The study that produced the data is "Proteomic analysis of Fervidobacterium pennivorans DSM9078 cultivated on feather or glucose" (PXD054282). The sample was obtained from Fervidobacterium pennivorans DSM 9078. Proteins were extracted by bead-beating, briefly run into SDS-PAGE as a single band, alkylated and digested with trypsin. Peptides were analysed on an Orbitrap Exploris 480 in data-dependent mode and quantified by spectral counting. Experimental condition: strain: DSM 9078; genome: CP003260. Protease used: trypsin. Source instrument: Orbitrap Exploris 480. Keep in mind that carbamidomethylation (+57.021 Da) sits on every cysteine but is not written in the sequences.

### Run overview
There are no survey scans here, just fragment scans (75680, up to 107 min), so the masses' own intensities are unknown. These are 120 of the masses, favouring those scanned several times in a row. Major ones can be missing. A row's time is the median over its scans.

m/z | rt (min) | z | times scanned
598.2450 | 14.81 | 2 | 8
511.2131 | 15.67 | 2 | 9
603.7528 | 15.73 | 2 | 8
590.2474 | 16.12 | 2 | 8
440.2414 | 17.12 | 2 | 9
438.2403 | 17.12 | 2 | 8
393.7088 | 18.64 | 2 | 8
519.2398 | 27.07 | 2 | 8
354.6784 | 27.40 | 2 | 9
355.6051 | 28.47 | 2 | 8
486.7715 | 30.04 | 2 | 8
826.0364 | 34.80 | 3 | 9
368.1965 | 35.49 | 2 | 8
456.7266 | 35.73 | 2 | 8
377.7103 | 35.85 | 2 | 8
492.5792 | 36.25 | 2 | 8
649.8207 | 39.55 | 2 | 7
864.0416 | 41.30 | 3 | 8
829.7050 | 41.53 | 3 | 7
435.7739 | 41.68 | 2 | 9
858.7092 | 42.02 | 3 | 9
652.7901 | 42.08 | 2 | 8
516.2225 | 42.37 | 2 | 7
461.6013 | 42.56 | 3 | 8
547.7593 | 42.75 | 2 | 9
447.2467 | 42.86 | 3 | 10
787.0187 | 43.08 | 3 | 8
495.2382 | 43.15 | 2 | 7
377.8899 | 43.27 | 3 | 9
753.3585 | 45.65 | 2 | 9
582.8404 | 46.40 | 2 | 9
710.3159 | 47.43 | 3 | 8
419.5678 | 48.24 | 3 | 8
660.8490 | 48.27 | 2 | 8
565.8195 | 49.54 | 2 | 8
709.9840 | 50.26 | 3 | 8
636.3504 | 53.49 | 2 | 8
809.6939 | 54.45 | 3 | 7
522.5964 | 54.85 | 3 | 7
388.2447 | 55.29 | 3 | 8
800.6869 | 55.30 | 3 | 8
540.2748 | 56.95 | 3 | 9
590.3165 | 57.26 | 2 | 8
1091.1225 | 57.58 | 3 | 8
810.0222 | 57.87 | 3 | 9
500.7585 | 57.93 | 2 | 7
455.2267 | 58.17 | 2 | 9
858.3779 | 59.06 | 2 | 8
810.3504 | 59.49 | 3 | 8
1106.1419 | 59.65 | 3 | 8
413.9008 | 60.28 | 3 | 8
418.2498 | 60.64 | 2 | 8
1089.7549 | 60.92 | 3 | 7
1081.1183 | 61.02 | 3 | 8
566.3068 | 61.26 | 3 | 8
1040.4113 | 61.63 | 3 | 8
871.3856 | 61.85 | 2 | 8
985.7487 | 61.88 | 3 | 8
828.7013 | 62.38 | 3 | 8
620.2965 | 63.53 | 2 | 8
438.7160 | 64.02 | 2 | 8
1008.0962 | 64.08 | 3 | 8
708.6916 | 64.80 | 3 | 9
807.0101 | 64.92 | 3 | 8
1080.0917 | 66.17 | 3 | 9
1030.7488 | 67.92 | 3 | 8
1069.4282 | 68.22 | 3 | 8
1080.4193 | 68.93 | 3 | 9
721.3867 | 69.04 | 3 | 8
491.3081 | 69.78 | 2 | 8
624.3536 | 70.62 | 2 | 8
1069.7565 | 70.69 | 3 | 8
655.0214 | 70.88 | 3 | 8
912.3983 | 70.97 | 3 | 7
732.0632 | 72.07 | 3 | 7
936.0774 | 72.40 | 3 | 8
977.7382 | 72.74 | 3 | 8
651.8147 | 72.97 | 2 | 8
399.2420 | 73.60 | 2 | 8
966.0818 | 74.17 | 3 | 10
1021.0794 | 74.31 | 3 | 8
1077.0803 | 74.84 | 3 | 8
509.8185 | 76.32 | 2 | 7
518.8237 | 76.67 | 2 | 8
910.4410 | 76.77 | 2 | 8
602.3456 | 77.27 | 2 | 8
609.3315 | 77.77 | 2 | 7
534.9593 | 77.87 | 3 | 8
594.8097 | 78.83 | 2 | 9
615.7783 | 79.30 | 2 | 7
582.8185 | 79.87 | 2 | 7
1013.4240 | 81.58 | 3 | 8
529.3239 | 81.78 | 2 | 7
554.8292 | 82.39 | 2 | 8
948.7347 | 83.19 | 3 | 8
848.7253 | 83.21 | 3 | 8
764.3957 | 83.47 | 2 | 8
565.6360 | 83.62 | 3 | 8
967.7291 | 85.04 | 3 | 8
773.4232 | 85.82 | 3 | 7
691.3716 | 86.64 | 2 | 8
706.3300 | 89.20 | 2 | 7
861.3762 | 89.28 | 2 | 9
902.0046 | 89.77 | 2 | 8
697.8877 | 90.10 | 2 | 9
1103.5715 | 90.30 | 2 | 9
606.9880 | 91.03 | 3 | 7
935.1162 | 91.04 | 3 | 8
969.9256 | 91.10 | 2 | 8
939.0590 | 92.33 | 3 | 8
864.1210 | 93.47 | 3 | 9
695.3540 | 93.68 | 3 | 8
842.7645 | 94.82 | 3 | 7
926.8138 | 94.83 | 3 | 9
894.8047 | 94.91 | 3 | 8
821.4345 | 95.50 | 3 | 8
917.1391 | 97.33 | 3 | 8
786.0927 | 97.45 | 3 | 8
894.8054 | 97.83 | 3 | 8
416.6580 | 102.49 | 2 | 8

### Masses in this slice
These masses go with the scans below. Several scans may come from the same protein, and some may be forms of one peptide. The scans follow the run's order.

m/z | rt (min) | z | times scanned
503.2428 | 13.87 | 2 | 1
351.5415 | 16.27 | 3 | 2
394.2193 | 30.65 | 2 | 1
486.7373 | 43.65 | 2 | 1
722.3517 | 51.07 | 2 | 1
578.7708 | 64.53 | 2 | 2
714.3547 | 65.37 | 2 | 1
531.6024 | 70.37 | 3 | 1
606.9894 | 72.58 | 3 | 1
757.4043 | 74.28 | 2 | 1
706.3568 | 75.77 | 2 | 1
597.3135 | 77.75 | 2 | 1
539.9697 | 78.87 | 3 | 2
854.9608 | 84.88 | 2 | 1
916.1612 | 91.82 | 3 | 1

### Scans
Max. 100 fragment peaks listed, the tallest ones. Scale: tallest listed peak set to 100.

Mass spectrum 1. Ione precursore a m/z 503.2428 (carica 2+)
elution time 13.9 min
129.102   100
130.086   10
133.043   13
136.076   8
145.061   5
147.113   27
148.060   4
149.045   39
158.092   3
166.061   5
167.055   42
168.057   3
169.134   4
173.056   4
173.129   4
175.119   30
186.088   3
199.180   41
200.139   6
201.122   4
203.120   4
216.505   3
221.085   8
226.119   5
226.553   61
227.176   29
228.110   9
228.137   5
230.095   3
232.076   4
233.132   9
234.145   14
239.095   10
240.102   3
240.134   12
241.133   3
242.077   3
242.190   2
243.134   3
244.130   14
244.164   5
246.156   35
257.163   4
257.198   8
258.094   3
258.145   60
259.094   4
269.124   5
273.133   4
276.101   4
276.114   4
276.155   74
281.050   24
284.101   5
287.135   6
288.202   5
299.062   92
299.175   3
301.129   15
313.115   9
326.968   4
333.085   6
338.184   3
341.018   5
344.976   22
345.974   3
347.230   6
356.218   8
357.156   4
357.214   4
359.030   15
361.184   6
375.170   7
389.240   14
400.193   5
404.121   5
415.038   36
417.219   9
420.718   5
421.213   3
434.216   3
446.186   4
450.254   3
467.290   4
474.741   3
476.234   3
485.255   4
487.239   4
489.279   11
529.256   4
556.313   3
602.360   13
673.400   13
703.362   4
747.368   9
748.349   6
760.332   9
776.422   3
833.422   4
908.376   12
Matched peaks: immonium C(cam) at 133.043, a2 at 145.061, y1-17 at 158.092, b2 at 173.056, y1 at 175.119, y2 at 246.156, b3 at 333.085, y3 at 361.184, b4 at 404.121, y7(2+) at 417.219, y8(2+) at 474.741, y4 at 489.279, y5 at 602.360, y6 at 673.400, b7 at 760.332, y7 at 833.422
Candidate peptides:
1. GDCALKDAR: 0.90

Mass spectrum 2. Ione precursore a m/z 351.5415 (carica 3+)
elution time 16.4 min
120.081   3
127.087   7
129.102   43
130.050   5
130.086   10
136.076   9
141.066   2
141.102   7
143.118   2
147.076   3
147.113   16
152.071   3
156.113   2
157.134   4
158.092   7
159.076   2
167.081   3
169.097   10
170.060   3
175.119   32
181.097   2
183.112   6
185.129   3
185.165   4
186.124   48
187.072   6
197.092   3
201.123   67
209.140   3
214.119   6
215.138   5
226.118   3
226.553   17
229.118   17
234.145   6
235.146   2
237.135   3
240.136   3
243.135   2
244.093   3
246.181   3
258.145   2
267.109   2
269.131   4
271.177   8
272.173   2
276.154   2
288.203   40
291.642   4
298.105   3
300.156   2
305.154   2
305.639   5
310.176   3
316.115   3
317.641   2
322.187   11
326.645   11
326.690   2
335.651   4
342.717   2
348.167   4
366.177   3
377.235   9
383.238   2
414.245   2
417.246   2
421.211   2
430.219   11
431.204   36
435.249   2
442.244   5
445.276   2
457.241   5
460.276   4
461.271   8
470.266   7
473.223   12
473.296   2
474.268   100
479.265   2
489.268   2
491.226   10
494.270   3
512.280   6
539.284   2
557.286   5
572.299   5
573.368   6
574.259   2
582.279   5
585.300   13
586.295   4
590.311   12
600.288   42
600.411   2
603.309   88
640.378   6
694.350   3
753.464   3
Matched peaks: y1-18 at 129.102, y1-17 at 130.086, y1 at 147.113, a2 at 157.134, b2 at 185.129, y2 at 246.181, b3 at 300.156, b6-18(2+) at 326.690, y6(2+) at 377.235, y3 at 383.238, y8(2+) at 470.266, y4-18 at 494.270, y4 at 512.280, y5 at 640.378, y6 at 753.464
Candidate peptides:
1. IADLKEHVK: 0.90
Source protein: Iron-sulfur cluster carrier protein (Ferpe_0461, H9UAQ7)

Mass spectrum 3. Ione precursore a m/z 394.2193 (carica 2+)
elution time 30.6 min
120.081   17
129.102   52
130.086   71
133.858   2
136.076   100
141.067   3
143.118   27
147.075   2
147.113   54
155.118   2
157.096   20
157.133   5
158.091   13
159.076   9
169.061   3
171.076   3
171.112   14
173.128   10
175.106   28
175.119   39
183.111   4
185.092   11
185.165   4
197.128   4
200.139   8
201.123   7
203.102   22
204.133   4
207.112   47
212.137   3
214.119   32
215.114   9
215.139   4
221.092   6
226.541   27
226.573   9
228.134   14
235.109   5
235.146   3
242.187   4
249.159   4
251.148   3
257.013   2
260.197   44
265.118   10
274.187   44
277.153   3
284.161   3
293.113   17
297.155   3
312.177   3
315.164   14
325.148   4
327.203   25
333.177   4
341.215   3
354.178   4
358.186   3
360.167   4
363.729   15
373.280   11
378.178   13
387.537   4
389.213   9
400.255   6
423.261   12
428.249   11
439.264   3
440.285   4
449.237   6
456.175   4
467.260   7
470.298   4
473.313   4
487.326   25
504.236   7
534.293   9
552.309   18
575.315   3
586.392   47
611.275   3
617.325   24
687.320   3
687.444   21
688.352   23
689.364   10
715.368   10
Matched peaks: a2 at 143.118, y1-17 at 158.091, b2 at 171.112, y1 at 175.119, y2 at 274.187, y3 at 389.213, y4 at 504.236, y5 at 617.325, y6 at 688.352
Candidate peptides:
1. VALDDVR: 0.90
Source protein: Iron-sulfur cluster carrier protein (Ferpe_0461, H9UAQ7)

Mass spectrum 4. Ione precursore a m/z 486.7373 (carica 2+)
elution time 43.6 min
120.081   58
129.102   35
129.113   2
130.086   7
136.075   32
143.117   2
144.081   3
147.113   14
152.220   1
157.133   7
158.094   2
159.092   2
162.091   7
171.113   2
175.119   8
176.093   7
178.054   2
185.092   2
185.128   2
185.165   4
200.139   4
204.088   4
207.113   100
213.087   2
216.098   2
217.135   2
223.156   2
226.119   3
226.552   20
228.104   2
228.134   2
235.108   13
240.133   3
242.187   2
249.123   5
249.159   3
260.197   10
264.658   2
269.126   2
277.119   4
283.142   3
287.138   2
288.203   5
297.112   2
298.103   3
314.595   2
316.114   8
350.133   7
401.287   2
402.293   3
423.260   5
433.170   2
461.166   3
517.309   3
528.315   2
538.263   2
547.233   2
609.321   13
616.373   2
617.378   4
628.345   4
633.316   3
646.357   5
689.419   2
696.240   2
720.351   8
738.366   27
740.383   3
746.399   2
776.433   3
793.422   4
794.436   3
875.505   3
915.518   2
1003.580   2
Matched peaks: immonium F at 120.081, y1-18 at 129.102, y1-17 at 130.086, immonium Y at 136.075, y1 at 147.113, a2 at 207.113, b2 at 235.108, y2-18 at 242.187, internal FE-28 at 249.123, y2 at 260.197, internal FE at 277.119, internal EGE-18 at 298.103, internal EGE at 316.114, internal GEY at 350.133, y3 at 423.260, y5 at 609.321, y6-18 at 720.351, y6 at 738.366
Candidate peptides:
1. SFEGEYLK: 0.98
Source protein: DUF4911 domain-containing protein (Ferpe_0371, H9UAG8)

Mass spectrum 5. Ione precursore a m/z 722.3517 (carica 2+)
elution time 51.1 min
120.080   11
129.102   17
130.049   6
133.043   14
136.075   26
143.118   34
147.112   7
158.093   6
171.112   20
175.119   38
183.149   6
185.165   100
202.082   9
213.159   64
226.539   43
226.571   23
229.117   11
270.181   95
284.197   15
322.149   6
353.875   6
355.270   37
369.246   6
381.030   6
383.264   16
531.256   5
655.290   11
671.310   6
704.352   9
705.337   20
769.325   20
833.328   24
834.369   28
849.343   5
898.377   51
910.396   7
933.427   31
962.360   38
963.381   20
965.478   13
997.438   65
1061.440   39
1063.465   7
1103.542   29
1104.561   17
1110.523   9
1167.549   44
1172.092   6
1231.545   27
Matched peaks: immonium Y at 136.075, internal LG-28 at 143.118, y1-17 at 158.093, internal LG at 171.112, y1 at 175.119, a2 at 185.165, b2 at 213.159, internal VE at 229.117, b3 at 270.181, internal LGI at 284.197, a4 at 355.270, b4 at 383.264, y5-64 at 655.290, y6-64 at 769.325, y6 at 833.328, y7-64 at 898.377, y8-64 at 997.438, y8 at 1061.440, y9-64 at 1110.523, y10-64 at 1167.549, y10 at 1231.545
Candidate peptides:
1. VLGIVENM(+15.99)SYM(+15.99)R: 0.99
Source protein: Iron-sulfur cluster carrier protein (Ferpe_0461, H9UAQ7)

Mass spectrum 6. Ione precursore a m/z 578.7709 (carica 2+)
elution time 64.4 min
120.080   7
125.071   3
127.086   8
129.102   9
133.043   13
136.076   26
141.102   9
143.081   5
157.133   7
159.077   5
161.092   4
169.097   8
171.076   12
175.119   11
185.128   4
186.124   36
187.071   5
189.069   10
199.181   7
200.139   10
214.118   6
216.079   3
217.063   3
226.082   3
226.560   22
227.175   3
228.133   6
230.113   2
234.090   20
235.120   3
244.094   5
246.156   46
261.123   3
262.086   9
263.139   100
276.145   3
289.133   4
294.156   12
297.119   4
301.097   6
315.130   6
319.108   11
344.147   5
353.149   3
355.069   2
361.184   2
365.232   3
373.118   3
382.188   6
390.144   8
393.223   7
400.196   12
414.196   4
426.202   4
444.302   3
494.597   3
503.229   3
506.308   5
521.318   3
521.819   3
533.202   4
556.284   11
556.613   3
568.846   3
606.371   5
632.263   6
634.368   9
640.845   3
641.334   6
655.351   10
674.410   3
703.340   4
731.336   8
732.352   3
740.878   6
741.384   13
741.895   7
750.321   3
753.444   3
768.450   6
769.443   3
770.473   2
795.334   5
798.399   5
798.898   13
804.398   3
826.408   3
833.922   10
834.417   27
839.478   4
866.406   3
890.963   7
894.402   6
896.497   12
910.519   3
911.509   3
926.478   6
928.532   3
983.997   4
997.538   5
Matched peaks: immonium F at 120.080, a1 at 133.043, immonium Y at 136.076, y2 at 263.139, b2 at 289.133, internal DEV at 344.147, y3 at 426.202, b4 at 533.202, a6 at 703.340, b6 at 731.336, a7 at 866.406, b7 at 894.402
Candidate peptides:
1. CKDEVVYPF: 0.95
Source protein: Iron-sulfur cluster carrier protein (Ferpe_0461, H9UAQ7)

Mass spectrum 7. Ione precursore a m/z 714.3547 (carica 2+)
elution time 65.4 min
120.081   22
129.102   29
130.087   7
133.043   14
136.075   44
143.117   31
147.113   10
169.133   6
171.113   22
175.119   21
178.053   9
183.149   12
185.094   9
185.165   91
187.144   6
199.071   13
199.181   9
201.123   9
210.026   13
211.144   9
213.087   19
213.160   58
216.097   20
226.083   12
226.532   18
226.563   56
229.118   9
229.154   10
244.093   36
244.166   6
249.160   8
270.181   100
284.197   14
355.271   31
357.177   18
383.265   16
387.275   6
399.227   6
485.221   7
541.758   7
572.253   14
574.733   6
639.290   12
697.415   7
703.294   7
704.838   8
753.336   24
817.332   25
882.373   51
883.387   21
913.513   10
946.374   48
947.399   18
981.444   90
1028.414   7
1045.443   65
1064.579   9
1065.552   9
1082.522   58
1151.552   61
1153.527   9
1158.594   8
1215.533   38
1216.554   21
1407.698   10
Compared with scan 5, the neutral mass is about 15.99 Da lighter. The peaks in common include scan 5's b2, b3, b4 and y1. Shifted by that mass: that scan's y6 to 817.332, y8 to 1045.443.
Matched peaks: immonium Y at 136.075, y1 at 175.119, a2 at 185.165, b2 at 213.160, b3 at 270.181, internal LGI at 284.197, a4 at 355.271, b4 at 383.265, internal GIVE at 399.227, y3 at 485.221, y4 at 572.253, y5-64 at 639.290, y5 at 703.294, y6-64 at 753.336, y6 at 817.332, y7-64 at 882.373, y7 at 946.374, y8-64 at 981.444, y8-17 at 1028.414, y8 at 1045.443, y10-64 at 1151.552
Candidate peptides:
1. VLGIVENMSYM(+15.99)R: 0.98
Source protein: Iron-sulfur cluster carrier protein (Ferpe_0461, H9UAQ7)

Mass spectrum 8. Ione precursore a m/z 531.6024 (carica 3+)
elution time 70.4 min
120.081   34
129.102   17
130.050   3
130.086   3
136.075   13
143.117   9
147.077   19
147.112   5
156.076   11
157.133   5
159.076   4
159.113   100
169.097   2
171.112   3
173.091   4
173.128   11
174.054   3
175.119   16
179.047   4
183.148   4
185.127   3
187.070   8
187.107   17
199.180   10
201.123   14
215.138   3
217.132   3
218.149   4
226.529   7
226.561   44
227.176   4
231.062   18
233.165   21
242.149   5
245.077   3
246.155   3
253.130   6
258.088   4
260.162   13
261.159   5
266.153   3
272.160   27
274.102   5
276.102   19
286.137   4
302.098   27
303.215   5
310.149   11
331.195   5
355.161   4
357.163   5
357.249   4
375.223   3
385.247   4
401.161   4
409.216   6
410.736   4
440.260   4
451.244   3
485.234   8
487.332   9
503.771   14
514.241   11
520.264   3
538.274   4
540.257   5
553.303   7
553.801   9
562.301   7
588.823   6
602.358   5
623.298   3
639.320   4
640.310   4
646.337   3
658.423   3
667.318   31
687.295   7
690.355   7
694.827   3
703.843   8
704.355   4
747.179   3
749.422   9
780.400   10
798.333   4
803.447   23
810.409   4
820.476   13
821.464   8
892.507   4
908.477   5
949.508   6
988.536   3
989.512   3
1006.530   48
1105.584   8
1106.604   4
Matched peaks: immonium F at 120.081, a2 at 159.113, b2-18 at 169.097, y1 at 175.119, b2 at 187.107, y2 at 246.155, internal DAV at 286.137, internal DDA at 302.098, y6(2+) at 375.223, y7(2+) at 410.736, y4 at 487.332, y9(2+) at 503.771, y10(2+) at 553.303, y10(2+) isotope at 553.801, y11(2+) at 588.823, y5 at 602.358, y12(2+) at 646.337, y13(2+) at 703.843, y6 at 749.422, y7-17 at 803.447, y7 at 820.476, y8 at 949.508, y9-18 at 988.536, y9-17 at 989.512, y9 at 1006.530, y10 at 1105.584
Candidate peptides:
1. SVDDAVGEAFDKIAR: 0.99
Source protein: tRNA N6-adenosine threonylcarbamoyltransferase (tsaD, H9UCB8)

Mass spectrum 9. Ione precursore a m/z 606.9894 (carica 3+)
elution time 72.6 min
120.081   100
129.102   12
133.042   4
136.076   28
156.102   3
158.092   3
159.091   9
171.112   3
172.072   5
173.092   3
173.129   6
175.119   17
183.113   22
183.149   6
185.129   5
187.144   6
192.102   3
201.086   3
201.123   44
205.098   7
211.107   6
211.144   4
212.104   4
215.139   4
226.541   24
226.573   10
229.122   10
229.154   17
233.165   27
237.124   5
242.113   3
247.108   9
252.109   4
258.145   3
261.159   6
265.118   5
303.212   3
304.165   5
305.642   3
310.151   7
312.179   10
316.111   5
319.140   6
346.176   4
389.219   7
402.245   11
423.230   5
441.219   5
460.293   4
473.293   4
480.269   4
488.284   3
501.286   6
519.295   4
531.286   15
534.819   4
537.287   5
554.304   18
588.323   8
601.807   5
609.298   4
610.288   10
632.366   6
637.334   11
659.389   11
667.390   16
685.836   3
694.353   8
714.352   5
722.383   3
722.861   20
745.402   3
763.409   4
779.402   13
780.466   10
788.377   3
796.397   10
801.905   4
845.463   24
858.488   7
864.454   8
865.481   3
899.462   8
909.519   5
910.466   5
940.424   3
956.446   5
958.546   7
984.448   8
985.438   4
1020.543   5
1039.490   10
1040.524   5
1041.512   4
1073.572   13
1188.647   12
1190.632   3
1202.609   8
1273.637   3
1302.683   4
Matched peaks: y1-17 at 158.092, b2 at 173.092, y1 at 175.119, b3 at 310.151, y2 at 312.179, y3 at 441.219, y4 at 554.304, b6 at 609.298, y5 at 667.390, b7 at 722.383, b8 at 779.402, y6 at 780.466, y7 at 909.519, b10 at 1039.490
Candidate peptides:
1. TAHVAELGMEIILEHR: 0.99
Source protein: Acetyltransferase, ribosomal protein N-acetylase (Ferpe_0370, H9UAG7)

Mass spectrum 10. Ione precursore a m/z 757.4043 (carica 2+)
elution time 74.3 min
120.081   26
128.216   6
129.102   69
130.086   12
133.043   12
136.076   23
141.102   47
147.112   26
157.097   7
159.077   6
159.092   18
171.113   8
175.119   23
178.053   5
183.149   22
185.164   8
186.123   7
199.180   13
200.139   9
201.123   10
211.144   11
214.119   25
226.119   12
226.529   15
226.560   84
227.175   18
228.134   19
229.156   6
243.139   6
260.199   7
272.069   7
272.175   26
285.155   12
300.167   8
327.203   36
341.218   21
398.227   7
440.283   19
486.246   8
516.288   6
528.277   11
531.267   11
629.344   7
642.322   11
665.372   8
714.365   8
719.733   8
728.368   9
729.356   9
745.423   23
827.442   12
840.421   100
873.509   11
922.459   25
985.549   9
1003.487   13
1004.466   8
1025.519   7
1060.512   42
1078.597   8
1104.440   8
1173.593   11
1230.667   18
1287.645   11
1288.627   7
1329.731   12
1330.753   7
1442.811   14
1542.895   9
Matched peaks: immonium Y at 136.076, y1 at 175.119, a2 at 199.180, b2 at 227.175, internal NLG at 285.155, b3 at 341.218, y8 at 840.421, y9 at 1003.487, y10 at 1060.512, y11 at 1173.593, y12 at 1287.645
Candidate peptides:
1. LLNLGYPGGPEIDR: 0.90
Source protein: tRNA N6-adenosine threonylcarbamoyltransferase (tsaD, H9UCB8)
Further peaks fit a co-eluting peptide: IWDANKVIVEDLKNNGSLIK [z=3] - y1 at 147.112, y2 at 260.199, y7 at 745.423, b7 at 827.442, y11 at 1230.667, y12 at 1329.731

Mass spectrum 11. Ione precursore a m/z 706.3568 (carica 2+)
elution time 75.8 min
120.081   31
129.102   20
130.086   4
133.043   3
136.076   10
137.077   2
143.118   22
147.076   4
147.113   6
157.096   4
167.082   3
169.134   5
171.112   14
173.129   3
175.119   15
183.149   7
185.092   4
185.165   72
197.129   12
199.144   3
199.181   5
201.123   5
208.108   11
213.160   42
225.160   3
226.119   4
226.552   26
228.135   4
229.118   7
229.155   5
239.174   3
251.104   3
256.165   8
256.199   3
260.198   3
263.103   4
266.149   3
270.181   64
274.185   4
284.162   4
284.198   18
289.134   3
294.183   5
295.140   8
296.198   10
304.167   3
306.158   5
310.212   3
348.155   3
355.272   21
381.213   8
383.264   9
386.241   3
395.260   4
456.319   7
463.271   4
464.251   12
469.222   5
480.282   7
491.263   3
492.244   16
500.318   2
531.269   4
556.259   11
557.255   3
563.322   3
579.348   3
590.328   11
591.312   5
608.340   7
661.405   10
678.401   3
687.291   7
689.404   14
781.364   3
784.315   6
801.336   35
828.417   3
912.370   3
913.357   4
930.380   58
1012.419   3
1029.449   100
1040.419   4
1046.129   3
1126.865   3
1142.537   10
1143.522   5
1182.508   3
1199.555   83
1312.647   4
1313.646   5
Relative to scan 7, this peptide measures about 16.00 Da lighter. Recurring here: that scan's b2, b3, b4 and y1. Moved by the same mass: that scan's y3 to 469.222, y4 to 556.259, y5 to 687.291, y6 to 801.336, y7 to 930.380.
Matched peaks: immonium Y at 136.076, immonium Y isotope at 137.077, internal LG-28 at 143.118, internal LG at 171.112, y1 at 175.119, a2 at 185.165, internal VE-28 at 201.123, b2 at 213.160, internal VE at 229.118, internal SY at 251.104, b3 at 270.181, internal LGI at 284.198, y2-17 at 289.134, y2 at 306.158, a4 at 355.272, b4 at 383.264, y3 at 469.222, y4 at 556.259, y5 at 687.291, y6-17 at 784.315, y6 at 801.336, y7-18 at 912.370, y7-17 at 913.357, y7 at 930.380, y8-17 at 1012.419, y8 at 1029.449, y9 at 1142.537, y10 at 1199.555, y11 at 1312.647, y11 isotope at 1313.646
Candidate peptides:
1. VLGIVENMSYMR: 0.99
Source protein: Iron-sulfur cluster carrier protein (Ferpe_0461, H9UAQ7)

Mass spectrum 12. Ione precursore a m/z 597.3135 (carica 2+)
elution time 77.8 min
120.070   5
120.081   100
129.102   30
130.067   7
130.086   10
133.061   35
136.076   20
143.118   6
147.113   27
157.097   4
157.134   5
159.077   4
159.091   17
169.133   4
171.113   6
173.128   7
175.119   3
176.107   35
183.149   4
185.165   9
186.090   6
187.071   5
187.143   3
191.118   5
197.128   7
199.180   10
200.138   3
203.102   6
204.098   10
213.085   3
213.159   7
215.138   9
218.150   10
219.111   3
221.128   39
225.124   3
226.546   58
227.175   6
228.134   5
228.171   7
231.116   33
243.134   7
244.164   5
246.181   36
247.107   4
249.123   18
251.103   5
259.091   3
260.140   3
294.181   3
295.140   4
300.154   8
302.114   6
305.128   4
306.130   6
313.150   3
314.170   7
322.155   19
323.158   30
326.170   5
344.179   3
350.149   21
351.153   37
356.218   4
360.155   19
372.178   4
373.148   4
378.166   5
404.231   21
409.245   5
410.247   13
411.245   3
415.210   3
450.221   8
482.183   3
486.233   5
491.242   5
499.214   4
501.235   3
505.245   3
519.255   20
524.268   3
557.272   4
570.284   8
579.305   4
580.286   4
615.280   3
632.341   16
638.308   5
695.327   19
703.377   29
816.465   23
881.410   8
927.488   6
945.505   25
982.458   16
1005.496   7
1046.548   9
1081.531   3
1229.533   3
Matched peaks: immonium F at 120.081, y1-18 at 129.102, y1-17 at 130.086, y1 at 147.113, immonium W at 159.091, y2-18 at 200.138, y2 at 218.150, a2 at 221.128, b2-18 at 231.116, b2 at 249.123, internal AID at 300.154, internal ELA at 314.170, internal TEL-18 at 326.170, internal TEL at 344.179, b3-18 at 360.155, internal DWA at 373.148, b3 at 378.166, y3 at 404.231, internal AIDW at 486.233, y4 at 519.255, y5 at 632.341, y6 at 703.377, y7 at 816.465, y8-18 at 927.488, y8 at 945.505, y9 at 1046.548
Candidate peptides:
1. FTELAIDWAK: 0.65
2. FTEIAIDWAK: 0.30
Leucine and isoleucine cannot be told apart here.
Source protein: Acetyltransferase, ribosomal protein N-acetylase (Ferpe_0370, H9UAG7)
Further peaks fit a co-eluting peptide: IVTWGFGAMGR [z=2] - y1 at 175.119, b2 at 213.159, y5 at 491.242, y6 at 638.308, y7 at 695.327, y8 at 881.410, y9 at 982.458, y10 at 1081.531

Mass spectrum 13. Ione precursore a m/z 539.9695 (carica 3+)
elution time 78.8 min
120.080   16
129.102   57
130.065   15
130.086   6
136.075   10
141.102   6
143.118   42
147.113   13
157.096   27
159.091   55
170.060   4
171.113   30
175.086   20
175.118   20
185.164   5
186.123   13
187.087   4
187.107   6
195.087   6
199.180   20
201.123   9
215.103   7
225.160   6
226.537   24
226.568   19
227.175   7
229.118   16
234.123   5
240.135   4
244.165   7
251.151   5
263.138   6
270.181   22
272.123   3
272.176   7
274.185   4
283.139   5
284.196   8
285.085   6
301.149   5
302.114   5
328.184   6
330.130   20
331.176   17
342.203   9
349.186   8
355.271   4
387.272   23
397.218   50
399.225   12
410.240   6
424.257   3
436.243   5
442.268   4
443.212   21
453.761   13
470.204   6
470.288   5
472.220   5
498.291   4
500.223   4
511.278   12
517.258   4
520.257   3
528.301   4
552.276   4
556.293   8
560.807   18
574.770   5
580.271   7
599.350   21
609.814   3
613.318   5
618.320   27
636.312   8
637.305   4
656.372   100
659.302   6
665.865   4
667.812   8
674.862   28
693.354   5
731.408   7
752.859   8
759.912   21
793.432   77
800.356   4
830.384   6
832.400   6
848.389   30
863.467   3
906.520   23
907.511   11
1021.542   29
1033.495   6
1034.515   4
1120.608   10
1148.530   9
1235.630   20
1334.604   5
Matched peaks: a2 at 129.102, internal GL-28 at 143.118, b2 at 157.096, internal GL at 171.113, y1 at 175.118, internal DV-28 at 187.107, internal HG at 195.087, internal LL-28 at 199.180, internal LD-28 at 201.123, internal DV at 215.103, internal LL at 227.175, internal LD at 229.118, internal IH at 251.151, b3 at 270.181, y2 at 274.185, internal GLL at 284.196, internal LDV at 328.184, internal DVD at 330.130, internal LLD at 342.203, y3 at 387.272, y7(2+) at 397.218, internal GLLD at 399.225, internal LDVD at 443.212, y8(2+) at 453.761, b5 at 498.291, y9(2+) at 511.278, y10(2+) at 560.807, y5 at 599.350, y11-17(2+) at 609.814, y11(2+) at 618.320, y6 at 656.372, y12-18(2+) at 665.865, y12(2+) at 674.862, y13(2+) at 731.408, y14(2+) at 759.912, y7 at 793.432, y8 at 906.520, y9 at 1021.542, y10 at 1120.608, y11 at 1235.630
Candidate peptides:
1. VGLLDVDIHGPDIVR: 0.99
Source protein: Iron-sulfur cluster carrier protein (Ferpe_0461, H9UAQ7)

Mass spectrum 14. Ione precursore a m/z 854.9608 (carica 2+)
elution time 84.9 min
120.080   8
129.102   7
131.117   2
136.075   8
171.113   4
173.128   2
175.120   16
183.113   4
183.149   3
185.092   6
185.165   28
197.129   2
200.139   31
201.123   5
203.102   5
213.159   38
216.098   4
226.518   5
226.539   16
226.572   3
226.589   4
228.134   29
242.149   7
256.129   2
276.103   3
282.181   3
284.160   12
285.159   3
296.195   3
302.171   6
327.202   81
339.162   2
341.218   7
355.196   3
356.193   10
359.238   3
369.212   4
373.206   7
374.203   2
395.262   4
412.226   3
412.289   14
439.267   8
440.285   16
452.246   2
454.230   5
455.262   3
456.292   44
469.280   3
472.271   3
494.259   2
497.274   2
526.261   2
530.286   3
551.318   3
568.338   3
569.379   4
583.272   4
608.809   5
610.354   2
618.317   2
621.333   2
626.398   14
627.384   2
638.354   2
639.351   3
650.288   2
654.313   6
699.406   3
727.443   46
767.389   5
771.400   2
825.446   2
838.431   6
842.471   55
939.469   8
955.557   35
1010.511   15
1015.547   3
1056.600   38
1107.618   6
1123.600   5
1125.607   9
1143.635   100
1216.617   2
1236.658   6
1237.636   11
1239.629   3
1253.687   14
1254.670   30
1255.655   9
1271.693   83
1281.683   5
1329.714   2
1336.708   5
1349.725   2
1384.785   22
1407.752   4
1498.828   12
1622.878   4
Matched peaks: y1-18 at 129.102, immonium Y at 136.075, b2-18 at 185.092, b2 at 203.102, b3-18 at 284.160, b3 at 302.171, b4-18 at 355.196, b4 at 373.206, y4 at 454.230, b5 at 472.271, y5 at 583.272, y6 at 654.313, b7 at 699.406, y7 at 767.389, y8 at 838.431, y9 at 939.469, y10 at 1010.511, y11 at 1123.600, y12 at 1237.636, y13 at 1336.708, y14 at 1407.752
Candidate peptides:
1. TTVAVNLATALAESGYK: 0.90
Source protein: Iron-sulfur cluster carrier protein (Ferpe_0461, H9UAQ7)

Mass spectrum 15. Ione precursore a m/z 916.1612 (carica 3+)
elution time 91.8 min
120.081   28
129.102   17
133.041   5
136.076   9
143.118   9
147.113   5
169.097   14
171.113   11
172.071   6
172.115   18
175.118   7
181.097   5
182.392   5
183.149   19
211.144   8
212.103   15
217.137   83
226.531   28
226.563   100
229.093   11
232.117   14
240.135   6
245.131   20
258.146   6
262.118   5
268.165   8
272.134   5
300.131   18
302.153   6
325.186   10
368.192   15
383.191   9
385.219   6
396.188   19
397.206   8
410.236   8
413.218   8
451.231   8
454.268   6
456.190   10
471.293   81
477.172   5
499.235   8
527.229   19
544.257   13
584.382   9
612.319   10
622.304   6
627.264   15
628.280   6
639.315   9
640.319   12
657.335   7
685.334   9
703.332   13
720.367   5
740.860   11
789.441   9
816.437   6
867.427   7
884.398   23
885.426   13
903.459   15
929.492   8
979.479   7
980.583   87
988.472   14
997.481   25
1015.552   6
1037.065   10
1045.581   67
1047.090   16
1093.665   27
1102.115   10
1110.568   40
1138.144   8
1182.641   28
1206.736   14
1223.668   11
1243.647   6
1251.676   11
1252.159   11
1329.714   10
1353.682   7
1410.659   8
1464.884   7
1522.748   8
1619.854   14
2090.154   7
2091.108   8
Matched peaks: y1-18 at 129.102, y1 at 147.113, a2 at 217.137, internal GGN at 229.093, b2 at 245.131, internal PAV at 268.165, internal GGNA at 300.131, b3 at 302.153, internal LPN at 325.186, internal PAVD at 383.191, internal PAEV at 397.206, y4-17 at 454.268, b5-17 at 456.190, y4 at 471.293, b6-17 at 527.229, b6 at 544.257, y5 at 584.382, internal PAVDED at 627.264, b7-17 at 640.319, b7 at 657.335, y9 at 980.583, y19-17(2+) at 1037.065, y19(2+) at 1045.581, y10 at 1093.665, y20(2+) at 1102.115, y11 at 1206.736, y24(2+) at 1251.676, b15-18 at 1522.748, y19 at 2090.154
Candidate peptides:
1. MLGGNALPAVDEDEKIIPAEVLPNLK: 0.90
Source protein: Iron-sulfur cluster carrier protein (Ferpe_0461, H9UAQ7)

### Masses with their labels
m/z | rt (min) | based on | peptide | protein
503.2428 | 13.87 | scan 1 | GDCALKDAR | -
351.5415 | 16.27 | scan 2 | IADLKEHVK | Iron-sulfur cluster carrier protein (H9UAQ7)
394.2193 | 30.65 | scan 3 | VALDDVR | Iron-sulfur cluster carrier protein (H9UAQ7)
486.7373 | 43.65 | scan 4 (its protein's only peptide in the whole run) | SFEGEYLK | DUF4911 domain-containing protein (H9UAG8) (rests on one peptide)
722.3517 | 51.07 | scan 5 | VLGIVENM(+15.99)SYM(+15.99)R | Iron-sulfur cluster carrier protein (H9UAQ7)
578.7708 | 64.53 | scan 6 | CKDEVVYPF | Iron-sulfur cluster carrier protein (H9UAQ7)
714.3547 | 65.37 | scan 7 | VLGIVENMSYM(+15.99)R | Iron-sulfur cluster carrier protein (H9UAQ7)
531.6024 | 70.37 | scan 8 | SVDDAVGEAFDKIAR | tsaD
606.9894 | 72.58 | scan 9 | TAHVAELGMEIILEHR | Acetyltransferase, ribosomal protein N-acetylase (H9UAG7)
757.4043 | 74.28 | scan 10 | LLNLGYPGGPEIDR | tsaD
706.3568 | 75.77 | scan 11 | VLGIVENMSYMR | Iron-sulfur cluster carrier protein (H9UAQ7)
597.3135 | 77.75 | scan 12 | FTELAIDWAK (I or L uncertain) | Acetyltransferase, ribosomal protein N-acetylase (H9UAG7)
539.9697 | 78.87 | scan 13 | VGLLDVDIHGPDIVR | Iron-sulfur cluster carrier protein (H9UAQ7)
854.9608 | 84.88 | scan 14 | TTVAVNLATALAESGYK | Iron-sulfur cluster carrier protein (H9UAQ7)
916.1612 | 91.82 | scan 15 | MLGGNALPAVDEDEKIIPAEVLPNLK | Iron-sulfur cluster carrier protein (H9UAQ7)

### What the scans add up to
- Scans 2, 3, 5, 6, 7, 11, 13, 14 and 15: 7 peptides of Iron-sulfur cluster carrier protein (Ferpe_0461, H9UAQ7). These scans cover residues 13-21, 36-93, 167-173 and 186-206 of its 268 residues.
- Scans 8 and 10: 2 peptides of tRNA N6-adenosine threonylcarbamoyltransferase (tsaD, H9UCB8). These scans cover residues 156-184 of its 339 residues.
- Scans 9 and 12: 2 peptides of Acetyltransferase, ribosomal protein N-acetylase (Ferpe_0370, H9UAG7). These scans cover residues 95-110 and 118-127 of its 192 residues.